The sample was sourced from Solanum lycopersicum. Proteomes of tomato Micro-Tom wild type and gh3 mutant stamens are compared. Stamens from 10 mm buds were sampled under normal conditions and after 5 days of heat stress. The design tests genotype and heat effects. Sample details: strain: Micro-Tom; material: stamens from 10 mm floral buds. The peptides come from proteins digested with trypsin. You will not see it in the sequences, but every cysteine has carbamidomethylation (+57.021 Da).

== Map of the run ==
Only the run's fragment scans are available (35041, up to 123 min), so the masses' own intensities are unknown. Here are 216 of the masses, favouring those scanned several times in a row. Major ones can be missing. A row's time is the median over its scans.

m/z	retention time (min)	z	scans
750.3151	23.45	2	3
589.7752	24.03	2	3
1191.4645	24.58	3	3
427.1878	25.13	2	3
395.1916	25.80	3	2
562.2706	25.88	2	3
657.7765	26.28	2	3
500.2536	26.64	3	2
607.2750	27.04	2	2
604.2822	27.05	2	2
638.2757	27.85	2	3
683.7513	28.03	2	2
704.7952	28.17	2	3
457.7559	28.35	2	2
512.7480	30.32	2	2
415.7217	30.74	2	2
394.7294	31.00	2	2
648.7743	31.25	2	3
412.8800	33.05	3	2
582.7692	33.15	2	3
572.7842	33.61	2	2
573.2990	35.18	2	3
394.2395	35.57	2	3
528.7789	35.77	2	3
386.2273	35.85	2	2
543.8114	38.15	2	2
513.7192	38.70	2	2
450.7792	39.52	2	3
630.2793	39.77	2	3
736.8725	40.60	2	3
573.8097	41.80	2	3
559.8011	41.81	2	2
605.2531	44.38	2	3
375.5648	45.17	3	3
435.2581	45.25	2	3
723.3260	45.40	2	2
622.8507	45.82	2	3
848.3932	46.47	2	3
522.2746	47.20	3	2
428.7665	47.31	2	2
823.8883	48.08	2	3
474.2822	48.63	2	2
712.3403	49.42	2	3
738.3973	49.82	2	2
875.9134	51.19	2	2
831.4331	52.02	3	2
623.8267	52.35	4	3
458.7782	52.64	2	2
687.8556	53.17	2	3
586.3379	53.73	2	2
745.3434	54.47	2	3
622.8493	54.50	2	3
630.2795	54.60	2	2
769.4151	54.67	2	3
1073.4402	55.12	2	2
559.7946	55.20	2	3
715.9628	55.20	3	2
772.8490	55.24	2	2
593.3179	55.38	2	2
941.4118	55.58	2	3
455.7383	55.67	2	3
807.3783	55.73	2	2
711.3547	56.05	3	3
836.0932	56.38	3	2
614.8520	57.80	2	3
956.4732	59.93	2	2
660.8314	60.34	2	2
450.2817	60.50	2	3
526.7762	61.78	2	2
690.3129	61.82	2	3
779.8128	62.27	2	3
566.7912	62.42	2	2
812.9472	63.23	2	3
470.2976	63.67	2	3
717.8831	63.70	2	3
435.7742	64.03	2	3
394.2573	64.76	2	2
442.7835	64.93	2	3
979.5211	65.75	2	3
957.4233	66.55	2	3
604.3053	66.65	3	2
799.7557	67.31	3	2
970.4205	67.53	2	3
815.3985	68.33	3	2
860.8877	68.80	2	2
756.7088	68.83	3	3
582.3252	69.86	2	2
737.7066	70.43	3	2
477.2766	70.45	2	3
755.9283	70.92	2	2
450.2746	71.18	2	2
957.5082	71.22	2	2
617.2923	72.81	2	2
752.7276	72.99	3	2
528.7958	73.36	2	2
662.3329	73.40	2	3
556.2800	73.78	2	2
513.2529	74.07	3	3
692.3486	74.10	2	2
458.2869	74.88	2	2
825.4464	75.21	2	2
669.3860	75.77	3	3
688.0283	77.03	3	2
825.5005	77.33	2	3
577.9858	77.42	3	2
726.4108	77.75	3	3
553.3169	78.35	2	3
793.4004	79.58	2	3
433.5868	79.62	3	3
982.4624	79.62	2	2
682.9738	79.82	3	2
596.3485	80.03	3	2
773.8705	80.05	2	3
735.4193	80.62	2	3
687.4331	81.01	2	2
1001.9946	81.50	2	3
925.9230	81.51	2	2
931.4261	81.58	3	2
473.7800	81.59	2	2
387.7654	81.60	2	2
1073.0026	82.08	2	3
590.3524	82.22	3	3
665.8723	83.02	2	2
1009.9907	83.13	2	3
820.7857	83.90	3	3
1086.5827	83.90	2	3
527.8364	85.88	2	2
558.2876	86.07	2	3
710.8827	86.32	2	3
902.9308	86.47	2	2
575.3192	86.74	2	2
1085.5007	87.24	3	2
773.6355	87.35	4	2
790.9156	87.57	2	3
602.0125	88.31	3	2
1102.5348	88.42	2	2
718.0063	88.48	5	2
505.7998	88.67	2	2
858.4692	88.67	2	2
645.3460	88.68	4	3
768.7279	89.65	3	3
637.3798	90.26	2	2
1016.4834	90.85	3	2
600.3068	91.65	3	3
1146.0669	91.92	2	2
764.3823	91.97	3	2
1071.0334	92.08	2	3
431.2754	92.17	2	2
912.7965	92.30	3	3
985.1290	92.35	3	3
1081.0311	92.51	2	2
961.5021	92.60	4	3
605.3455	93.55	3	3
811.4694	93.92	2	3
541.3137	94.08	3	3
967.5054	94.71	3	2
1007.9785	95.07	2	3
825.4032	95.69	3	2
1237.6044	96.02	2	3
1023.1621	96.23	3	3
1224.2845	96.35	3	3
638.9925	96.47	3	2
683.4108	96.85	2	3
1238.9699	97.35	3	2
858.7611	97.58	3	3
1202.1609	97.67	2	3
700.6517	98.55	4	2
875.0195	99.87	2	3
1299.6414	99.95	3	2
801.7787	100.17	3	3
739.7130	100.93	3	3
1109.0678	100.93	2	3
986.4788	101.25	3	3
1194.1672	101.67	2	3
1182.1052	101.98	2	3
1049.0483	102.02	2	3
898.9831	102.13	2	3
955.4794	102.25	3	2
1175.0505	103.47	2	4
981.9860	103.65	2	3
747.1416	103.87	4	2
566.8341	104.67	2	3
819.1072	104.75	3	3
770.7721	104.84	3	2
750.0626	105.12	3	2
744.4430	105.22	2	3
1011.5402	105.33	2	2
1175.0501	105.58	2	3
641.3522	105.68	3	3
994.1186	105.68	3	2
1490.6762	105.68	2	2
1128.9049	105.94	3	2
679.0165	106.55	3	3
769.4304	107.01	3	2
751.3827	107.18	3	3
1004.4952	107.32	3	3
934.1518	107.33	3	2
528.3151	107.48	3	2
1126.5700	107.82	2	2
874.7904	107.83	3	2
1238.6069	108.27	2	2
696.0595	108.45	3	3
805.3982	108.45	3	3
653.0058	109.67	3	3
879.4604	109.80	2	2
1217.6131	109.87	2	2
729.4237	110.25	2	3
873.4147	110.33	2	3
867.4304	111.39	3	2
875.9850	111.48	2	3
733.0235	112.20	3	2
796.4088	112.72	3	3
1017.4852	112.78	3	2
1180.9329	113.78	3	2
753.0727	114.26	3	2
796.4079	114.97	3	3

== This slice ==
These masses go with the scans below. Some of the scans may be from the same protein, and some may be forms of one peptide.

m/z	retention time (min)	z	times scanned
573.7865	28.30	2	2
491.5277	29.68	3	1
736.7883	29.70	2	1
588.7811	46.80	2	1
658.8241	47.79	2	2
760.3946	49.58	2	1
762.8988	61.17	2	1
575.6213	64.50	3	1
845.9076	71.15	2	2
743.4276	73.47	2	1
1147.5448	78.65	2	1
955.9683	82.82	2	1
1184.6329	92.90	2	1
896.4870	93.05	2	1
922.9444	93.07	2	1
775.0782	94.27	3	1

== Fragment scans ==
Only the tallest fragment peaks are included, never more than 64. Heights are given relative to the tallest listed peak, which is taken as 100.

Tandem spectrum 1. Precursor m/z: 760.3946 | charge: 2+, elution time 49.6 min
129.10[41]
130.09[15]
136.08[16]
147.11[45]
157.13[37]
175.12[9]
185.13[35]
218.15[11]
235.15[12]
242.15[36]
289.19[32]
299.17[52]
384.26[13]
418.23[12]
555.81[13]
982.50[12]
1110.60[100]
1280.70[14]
Marked peaks:
129.10,y1-H2O
130.09,y1-NH3
147.11,y1
157.13,a2
185.13,b2
218.15,y2
289.19,y3
299.17,b3
418.23,y4
Peptide candidates:
1. ALNDNKFDAIEAAK | 0.90

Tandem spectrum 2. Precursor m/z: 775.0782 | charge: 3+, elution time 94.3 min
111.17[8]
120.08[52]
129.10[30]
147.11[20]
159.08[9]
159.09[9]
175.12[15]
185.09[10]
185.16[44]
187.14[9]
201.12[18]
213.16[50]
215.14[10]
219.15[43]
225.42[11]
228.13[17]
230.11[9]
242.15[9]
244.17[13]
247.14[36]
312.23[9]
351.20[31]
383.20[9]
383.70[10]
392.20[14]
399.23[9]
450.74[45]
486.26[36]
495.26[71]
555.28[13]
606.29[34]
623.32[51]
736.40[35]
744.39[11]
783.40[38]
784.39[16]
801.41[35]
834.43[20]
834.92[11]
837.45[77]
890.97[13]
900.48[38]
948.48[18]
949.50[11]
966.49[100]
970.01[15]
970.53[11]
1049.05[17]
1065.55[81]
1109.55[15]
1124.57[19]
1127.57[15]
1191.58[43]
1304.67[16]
Marked peaks:
120.08,immonium F
129.10,y1-H2O
147.11,y1
159.08,int(TG)
185.16,int(LV-CO)
187.14,int(TI-CO)
201.12,int(SL)
213.16,int(LV)
215.14,int(TI)
228.13,int(GVA)
230.11,b2
242.15,int(IQ)
351.20,y3
495.26,y5
555.28,b5-NH3
606.29,y6-NH3
623.32,y6
736.40,y7
744.39,b7
783.40,b8-H2O
784.39,b8-NH3
801.41,b8
837.45,y8
900.48,b9
948.48,y9-H2O
966.49,y9
1065.55,y10
1127.57,b12-H2O
Peptide candidates:
1. QTTIQATGVASSLVETIQGSGFK | 0.99

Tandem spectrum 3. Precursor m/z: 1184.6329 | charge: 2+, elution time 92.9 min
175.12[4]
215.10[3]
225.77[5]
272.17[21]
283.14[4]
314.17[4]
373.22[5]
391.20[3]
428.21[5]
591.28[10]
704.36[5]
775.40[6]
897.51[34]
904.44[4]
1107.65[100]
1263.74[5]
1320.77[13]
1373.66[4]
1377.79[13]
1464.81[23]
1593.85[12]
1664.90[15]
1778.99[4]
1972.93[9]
Marked peaks:
175.12,y1
215.10,b2
272.17,y2
314.17,b3
373.22,y3
391.20,int(NYL)
428.21,b4
591.28,b5
704.36,b6
775.40,b7
897.51,y9
904.44,b8
1107.65,y11
1263.74,y13
1320.77,y14
1377.79,y15
1464.81,y16
1593.85,y17
1664.90,y18
Peptide candidates:
1. DVVNYLAESGGGVPLPSGGILTPR | 0.99

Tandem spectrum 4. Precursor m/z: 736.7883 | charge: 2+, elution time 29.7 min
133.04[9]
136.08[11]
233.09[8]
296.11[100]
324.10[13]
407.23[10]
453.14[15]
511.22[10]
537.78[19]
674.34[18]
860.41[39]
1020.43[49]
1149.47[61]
Marked peaks:
133.04,a1
136.08,immonium Y
296.11,a2
324.10,b2
453.14,b3
674.34,y6
860.41,y8
1020.43,y9
1149.47,y10
Peptide candidates:
1. CYECGESGHFAR | 0.90

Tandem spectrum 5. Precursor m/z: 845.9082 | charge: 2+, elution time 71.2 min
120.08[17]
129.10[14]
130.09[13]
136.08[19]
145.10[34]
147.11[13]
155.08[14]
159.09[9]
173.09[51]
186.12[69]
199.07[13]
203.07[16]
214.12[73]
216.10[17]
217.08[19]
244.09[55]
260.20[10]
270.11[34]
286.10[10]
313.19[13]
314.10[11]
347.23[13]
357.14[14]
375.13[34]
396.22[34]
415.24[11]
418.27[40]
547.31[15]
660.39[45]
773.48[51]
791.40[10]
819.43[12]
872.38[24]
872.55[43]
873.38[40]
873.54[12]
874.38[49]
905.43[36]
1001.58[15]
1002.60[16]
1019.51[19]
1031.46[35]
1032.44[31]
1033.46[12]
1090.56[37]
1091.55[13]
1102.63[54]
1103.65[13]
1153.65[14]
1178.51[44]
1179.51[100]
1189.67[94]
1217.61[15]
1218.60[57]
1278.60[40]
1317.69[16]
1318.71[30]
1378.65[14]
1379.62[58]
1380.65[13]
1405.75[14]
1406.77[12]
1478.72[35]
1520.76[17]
Marked peaks:
216.10,a2
244.09,b2
375.13,b3
791.40,y7
905.43,y8
1217.61,y11
Peptide candidates:
1. NEMVQAINETISGER | 0.90

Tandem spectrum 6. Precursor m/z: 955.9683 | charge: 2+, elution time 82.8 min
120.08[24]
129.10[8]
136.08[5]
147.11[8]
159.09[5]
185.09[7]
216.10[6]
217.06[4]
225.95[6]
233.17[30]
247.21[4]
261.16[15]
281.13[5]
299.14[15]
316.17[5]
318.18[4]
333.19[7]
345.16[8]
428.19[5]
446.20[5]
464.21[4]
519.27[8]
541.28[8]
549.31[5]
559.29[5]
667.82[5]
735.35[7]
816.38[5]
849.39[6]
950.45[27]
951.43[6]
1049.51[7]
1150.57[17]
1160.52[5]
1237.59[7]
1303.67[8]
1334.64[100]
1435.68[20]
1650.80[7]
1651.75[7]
Marked peaks: nothing assigned
Peptide candidates: no peptide assigned

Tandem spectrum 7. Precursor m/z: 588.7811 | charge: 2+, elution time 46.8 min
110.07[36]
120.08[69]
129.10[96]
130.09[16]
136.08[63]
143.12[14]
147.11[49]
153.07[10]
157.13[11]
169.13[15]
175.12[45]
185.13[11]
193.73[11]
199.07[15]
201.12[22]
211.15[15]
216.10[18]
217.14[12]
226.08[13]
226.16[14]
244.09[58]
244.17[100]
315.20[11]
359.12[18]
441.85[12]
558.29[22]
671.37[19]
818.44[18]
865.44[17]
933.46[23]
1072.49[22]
Marked peaks:
120.08,immonium F
129.10,y1-H2O
130.09,y1-NH3
147.11,y1
216.10,a2
226.08,b2-H2O
226.16,y2-H2O
244.09,b2
244.17,y2
315.20,y3
359.12,b3
558.29,y5
671.37,y6
818.44,y7
933.46,y8
Peptide candidates:
1. NEDFINEAPK | 0.99

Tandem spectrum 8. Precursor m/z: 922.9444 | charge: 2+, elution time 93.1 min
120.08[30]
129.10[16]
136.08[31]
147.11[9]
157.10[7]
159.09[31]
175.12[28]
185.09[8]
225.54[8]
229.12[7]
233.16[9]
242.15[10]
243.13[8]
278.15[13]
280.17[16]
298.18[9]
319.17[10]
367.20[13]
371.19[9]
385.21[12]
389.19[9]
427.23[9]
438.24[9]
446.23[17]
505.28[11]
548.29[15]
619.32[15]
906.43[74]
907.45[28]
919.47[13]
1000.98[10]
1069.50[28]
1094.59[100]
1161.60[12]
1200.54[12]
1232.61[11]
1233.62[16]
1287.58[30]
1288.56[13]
Marked peaks:
120.08,immonium F
136.08,immonium Y
175.12,y1
233.16,a2
280.17,int(IPS-H2O)
298.18,int(IPS)
385.21,int(PSLS)
427.23,b4-H2O
446.23,y4
906.43,y8
1069.50,y9
1200.54,y10
1287.58,y11
Peptide candidates:
1. FIPSLSMYPTFDVGDR | 0.90
Apparently also in the isolation window: GALEAAVAELNNSVVQMK, charge 2, m/z 922.48; its peaks: y1 147.11, b3 242.15, y2 278.15, b4 371.19, y4 505.28, y8 919.47, y10 1161.60

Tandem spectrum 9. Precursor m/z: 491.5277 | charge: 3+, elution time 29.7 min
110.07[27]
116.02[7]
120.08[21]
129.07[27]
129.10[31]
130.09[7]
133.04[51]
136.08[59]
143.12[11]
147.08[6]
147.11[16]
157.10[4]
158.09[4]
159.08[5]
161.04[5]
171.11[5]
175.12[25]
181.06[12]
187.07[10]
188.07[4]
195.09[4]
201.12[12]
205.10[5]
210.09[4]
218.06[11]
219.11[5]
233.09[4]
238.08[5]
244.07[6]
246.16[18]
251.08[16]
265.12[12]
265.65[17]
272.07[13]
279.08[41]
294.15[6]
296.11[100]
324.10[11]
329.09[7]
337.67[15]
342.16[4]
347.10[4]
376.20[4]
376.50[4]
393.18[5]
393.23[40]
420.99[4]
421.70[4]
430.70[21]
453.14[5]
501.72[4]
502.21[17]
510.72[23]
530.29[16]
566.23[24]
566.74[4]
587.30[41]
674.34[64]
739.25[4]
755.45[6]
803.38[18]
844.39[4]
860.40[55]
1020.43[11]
The same neutral mass as scan 4, at another charge and at about the same time. Shared peaks include that scan's b2, b3, y6, y8 and y9.
Marked peaks:
110.07,immonium H
120.08,immonium F
133.04,a1
136.08,immonium Y
158.09,y1-NH3
159.08,int(GE-CO)
175.12,y1
187.07,int(GE)
195.09,int(GH)
218.06,int(CG)
219.11,int(FA)
246.16,y2
265.65,y4++
294.15,y5++
296.11,a2
324.10,b2
329.09,int(ECG-H2O)
337.67,y6++
342.16,int(GHF)
347.10,int(ECG)
376.20,y3-NH3
393.18,y7-H2O++
393.23,y3
421.70,y8-H2O++
430.70,y8++
453.14,b3
501.72,y9-H2O++
502.21,y9-NH3++
510.72,y9++
530.29,y4
566.23,y10-H2O++
587.30,y5
674.34,y6
803.38,y7
860.40,y8
1020.43,y9
Peptide candidates:
1. CYECGESGHFAR | 0.99

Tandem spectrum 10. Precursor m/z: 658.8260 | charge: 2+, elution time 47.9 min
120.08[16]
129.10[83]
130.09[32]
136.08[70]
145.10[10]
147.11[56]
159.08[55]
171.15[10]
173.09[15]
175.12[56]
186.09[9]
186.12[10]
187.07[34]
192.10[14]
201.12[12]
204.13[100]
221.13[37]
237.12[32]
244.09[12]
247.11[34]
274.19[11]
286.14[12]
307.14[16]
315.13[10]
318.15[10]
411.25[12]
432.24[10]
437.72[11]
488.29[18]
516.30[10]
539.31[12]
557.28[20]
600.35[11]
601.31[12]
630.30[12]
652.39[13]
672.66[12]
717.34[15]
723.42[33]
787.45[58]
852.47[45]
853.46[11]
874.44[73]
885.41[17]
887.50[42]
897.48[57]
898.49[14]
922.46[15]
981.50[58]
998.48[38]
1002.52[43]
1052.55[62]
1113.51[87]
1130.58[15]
Marked peaks:
129.10,y1-H2O
130.09,y1-NH3
147.11,y1
159.08,a2
186.12,y2-H2O
187.07,b2
204.13,y2
286.14,int(LDG)
315.13,b3
432.24,y4
557.28,y10-NH3++
601.31,y11++
885.41,b8
887.50,y8
998.48,b9
1002.52,y9
1113.51,b10
1130.58,y10
Peptide candidates:
1. DAQDAIRDLDGK | 0.99

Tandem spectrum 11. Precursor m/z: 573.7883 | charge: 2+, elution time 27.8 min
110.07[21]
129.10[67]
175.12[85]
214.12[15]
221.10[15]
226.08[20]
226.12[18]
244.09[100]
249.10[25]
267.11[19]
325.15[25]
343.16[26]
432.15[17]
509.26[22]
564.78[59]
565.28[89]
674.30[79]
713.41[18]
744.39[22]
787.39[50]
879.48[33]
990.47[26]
Marked peaks: nothing assigned
Peptide candidates: unknown

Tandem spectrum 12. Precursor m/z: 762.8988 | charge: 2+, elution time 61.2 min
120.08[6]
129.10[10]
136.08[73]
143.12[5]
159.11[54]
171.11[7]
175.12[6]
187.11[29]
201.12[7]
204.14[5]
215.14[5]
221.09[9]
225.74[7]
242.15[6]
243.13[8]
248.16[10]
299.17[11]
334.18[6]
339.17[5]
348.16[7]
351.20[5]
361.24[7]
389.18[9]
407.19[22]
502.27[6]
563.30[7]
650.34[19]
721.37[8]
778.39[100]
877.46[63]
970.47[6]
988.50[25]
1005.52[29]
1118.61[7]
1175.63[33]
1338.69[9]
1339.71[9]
Marked peaks:
129.10,y1-H2O
136.08,immonium Y
143.12,int(GL-CO)
159.11,a2
171.11,int(GL)
187.11,b2
215.14,int(LT)
221.09,int(YG)
242.15,int(LQ)
248.16,y2
299.17,int(GLQ)
334.18,int(YGL)
361.24,y3
389.18,b4-H2O
407.19,b4
502.27,b5-H2O
563.30,y5
650.34,y6
721.37,y7
778.39,y8
877.46,y9
988.50,y10-NH3
1005.52,y10
1118.61,y11
1175.63,y12
1338.69,y13
1339.71,y13 13C
Peptide candidates:
1. SVYGLQVGASSDLTK | 0.99

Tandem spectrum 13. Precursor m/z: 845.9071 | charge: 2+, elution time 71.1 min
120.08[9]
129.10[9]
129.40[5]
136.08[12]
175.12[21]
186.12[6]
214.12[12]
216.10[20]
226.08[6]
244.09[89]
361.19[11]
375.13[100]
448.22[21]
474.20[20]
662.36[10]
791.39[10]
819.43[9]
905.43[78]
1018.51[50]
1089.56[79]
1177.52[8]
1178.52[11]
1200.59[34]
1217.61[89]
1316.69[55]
The same precursor as scan 5 and at about the same time. Shared peaks include scan 5's b2, b3, y7, y8 and y11.
Marked peaks:
175.12,y1
216.10,a2
226.08,b2-H2O
244.09,b2
361.19,y3
375.13,b3
448.22,y4
474.20,b4
662.36,y6
791.39,y7
905.43,y8
1018.51,y9
1089.56,y10
1200.59,y11-NH3
1217.61,y11
1316.69,y12
Peptide candidates:
1. NEMVQAINETISGER | 0.99

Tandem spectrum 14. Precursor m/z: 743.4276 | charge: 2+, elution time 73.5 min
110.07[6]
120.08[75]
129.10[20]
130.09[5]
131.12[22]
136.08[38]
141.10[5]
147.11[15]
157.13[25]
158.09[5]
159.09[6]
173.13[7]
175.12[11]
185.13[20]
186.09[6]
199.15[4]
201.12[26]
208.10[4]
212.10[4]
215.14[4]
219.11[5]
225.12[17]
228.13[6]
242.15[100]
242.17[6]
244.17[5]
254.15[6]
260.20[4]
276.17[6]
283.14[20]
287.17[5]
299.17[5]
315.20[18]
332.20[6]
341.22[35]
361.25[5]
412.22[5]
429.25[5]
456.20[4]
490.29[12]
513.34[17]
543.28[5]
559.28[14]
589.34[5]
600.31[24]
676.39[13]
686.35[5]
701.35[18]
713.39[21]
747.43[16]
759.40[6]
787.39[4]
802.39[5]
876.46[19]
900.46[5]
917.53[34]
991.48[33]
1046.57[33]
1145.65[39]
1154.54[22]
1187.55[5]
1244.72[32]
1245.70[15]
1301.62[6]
Marked peaks:
129.10,y1-H2O
130.09,y1-NH3
147.11,y1
225.12,b2-NH3
242.15,b2
341.22,b3
361.25,y3
490.29,y4
676.39,y6
747.43,y7
917.53,y9
1046.57,y10
1145.65,y11
1244.72,y12
Peptide candidates:
1. IQVVEGIASVELTK | 0.99
Apparently also in the isolation window: LAFYDYIGNNPAK, charge 2, m/z 743.37; its peaks: b2 185.13, y3 315.20, b3 332.20, y4 429.25, y6 600.31, y7 713.39, y8 876.46, y9 991.48, y10 1154.54, y11 1301.62

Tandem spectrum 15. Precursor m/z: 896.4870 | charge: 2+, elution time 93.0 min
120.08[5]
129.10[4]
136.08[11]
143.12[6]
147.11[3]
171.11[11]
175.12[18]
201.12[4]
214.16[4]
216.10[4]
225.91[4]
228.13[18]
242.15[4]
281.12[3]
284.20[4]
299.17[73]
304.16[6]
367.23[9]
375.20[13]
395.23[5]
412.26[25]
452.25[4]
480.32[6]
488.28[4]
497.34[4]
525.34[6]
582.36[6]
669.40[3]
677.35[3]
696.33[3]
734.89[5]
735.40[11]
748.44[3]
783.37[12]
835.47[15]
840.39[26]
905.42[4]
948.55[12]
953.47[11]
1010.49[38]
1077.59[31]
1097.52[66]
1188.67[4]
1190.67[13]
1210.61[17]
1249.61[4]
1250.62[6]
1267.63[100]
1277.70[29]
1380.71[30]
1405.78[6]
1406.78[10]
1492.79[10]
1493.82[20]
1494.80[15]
Marked peaks:
120.08,immonium F
143.12,a2
171.11,b2
175.12,y1
201.12,int(LS)
214.16,int(LQ-CO)
228.13,int(GLG)
242.15,int(LQ)
284.20,int(LLG)
299.17,b3
304.16,y2
395.23,b4-NH3
412.26,b4
497.34,a5
525.34,b5
582.36,b6
696.33,y6
783.37,y7
840.39,y8
953.47,y9
1010.49,y10
1097.52,y11
1210.61,y12
1249.61,y13-H2O
1250.62,y13-H2O 13C
1267.63,y13
1380.71,y14
Peptide candidates:
1. GLQLLGLSGLGSSTGFER | 0.99

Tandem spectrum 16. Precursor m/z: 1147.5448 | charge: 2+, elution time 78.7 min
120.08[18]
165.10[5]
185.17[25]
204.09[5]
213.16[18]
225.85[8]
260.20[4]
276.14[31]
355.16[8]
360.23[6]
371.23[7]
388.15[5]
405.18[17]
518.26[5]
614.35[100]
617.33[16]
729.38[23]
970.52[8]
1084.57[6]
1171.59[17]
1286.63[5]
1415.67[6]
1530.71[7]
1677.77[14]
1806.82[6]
Marked peaks:
120.08,immonium F
185.17,a2
213.16,b2
260.20,y2
276.14,int(FQ)
355.16,int(PQE)
360.23,b3
371.23,y3-H2O
405.18,int(FQE)
518.26,int(IFQE)
614.35,y5
617.33,b5
729.38,y6
970.52,y9
1084.57,y10
1171.59,y11
1286.63,y12
1415.67,y13
1530.71,y14
1677.77,y15
1806.82,y16
Peptide candidates:
1. VIFQEFDEDSNGAIDPQELK | 0.99

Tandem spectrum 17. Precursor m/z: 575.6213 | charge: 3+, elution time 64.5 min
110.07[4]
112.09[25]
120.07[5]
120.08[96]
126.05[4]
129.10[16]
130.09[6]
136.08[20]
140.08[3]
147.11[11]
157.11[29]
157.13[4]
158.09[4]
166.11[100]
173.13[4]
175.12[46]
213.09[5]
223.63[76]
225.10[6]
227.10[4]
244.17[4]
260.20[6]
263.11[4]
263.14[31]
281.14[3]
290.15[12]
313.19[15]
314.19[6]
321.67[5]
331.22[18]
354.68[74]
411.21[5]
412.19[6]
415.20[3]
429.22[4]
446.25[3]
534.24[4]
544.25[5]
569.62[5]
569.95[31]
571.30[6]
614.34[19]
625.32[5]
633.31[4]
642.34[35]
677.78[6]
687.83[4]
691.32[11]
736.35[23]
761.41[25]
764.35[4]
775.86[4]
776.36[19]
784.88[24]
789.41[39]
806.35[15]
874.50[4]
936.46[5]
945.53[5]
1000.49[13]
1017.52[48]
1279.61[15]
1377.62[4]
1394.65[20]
Marked peaks:
112.09,immonium R-NH3
120.08,immonium F
136.08,immonium Y
157.11,y1-H2O
158.09,y1-NH3
166.11,y2++
175.12,y1
223.63,y3++
281.14,y4++
314.19,y2-NH3
321.67,b6++
331.22,y2
354.68,y5++
412.19,y6++
415.20,int(PPGY)
429.22,y3-NH3
446.25,y3
544.25,y4-NH3
569.62,precursor-H2O+++
569.95,precursor-NH3+++
571.30,b5
614.34,a6
625.32,b6-NH3
642.34,b6
687.83,y11++
691.32,y5-NH3
736.35,y12++
761.41,a7
776.36,y13-NH3++
784.88,y13++
789.41,b7
806.35,y6-NH3
1000.49,b9-NH3
1017.52,b9
1279.61,b11
1377.62,b12-NH3
1394.65,b12
Peptide candidates:
1. RPPGYAFIDFDDRR | 0.99

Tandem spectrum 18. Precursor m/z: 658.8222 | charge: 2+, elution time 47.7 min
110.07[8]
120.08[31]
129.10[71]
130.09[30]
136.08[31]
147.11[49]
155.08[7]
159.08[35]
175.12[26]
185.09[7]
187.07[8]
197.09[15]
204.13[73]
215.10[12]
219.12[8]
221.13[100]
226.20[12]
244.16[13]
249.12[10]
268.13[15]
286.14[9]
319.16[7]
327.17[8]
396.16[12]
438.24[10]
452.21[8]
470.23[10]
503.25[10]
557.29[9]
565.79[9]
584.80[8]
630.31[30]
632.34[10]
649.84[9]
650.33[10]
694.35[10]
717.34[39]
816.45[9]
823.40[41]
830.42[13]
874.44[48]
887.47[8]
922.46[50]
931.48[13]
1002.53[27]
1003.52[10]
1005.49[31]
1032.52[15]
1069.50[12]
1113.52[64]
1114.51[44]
Same precursor as scan 10 and at about the same time. Shared peaks include that scan's b2, b10, y1, y2 and y9.
Marked peaks:
129.10,y1-H2O
130.09,y1-NH3
147.11,y1
159.08,a2
187.07,b2
204.13,y2
286.14,int(LDG)
319.16,y3
557.29,y10-NH3++
565.79,y10++
816.45,y7
1002.53,y9
1113.52,b10
Peptide candidates:
1. DAQDAIRDLDGK | 0.90

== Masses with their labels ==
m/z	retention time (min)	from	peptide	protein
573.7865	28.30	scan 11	no label	-
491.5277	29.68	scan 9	CYECGESGHFAR	Uncharacterized protein (A0A3Q7HHA0)
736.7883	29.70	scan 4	CYECGESGHFAR	Uncharacterized protein (A0A3Q7HHA0)
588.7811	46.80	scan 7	NEDFINEAPK	Protein kinase domain-containing protein (A0A3Q7J2B6)
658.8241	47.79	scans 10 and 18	DAQDAIRDLDGK	Uncharacterized protein (A0A3Q7HHA0)
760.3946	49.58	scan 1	ALNDNKFDAIEAAK	AB hydrolase-1 domain-containing protein (A0A3Q7EM33)
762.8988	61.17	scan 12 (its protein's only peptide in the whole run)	SVYGLQVGASSDLTK	DUF7894 domain-containing protein (A0A3Q7H9R2) (rests on one peptide)
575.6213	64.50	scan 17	RPPGYAFIDFDDRR	Uncharacterized protein (A0A3Q7HHA0)
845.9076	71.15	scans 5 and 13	NEMVQAINETISGER	EF-hand domain-containing protein (A0A3Q7J5D7)
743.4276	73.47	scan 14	IQVVEGIASVELTK	Uncharacterized protein (A0A3Q7FW49)
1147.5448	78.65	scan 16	VIFQEFDEDSNGAIDPQELK	EF-hand domain-containing protein (A0A3Q7J5D7)
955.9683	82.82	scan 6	no label	-
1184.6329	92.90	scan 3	DVVNYLAESGGGVPLPSGGILTPR	AB hydrolase-1 domain-containing protein (A0A3Q7EM33)
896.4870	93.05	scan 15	GLQLLGLSGLGSSTGFER	AB hydrolase-1 domain-containing protein (A0A3Q7EM33)
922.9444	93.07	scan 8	FIPSLSMYPTFDVGDR	Protein kinase domain-containing protein (A0A3Q7J2B6)
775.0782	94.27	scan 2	QTTIQATGVASSLVETIQGSGFK	Uncharacterized protein (A0A3Q7FW49)

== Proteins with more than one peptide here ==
- Scans 1, 3 and 15: 3 peptides of AB hydrolase-1 domain-containing protein (LOC101249860, A0A3Q7EM33). These scans cover residues 280-321 and 385-398 of its 514 residues.
- Scans 2 and 14: 2 peptides of Uncharacterized protein (LOC101245116, A0A3Q7FW49). These scans cover residues 135-171 of its 186 residues.
- Scans 4, 9, 10, 17 and 18: 3 peptides of Uncharacterized protein (A0A3Q7HHA0). These scans cover residues 538-563 and 596-607 of its 715 residues.
- Scans 5, 13 and 16: 2 peptides of EF-hand domain-containing protein (LOC101244910, A0A3Q7J5D7). These scans cover residues 63-82 and 170-184 of its 230 residues.
- Scans 7 and 8: 2 peptides of Protein kinase domain-containing protein (A0A3Q7J2B6). These scans cover residues 689-704 and 769-778 of its 854 residues.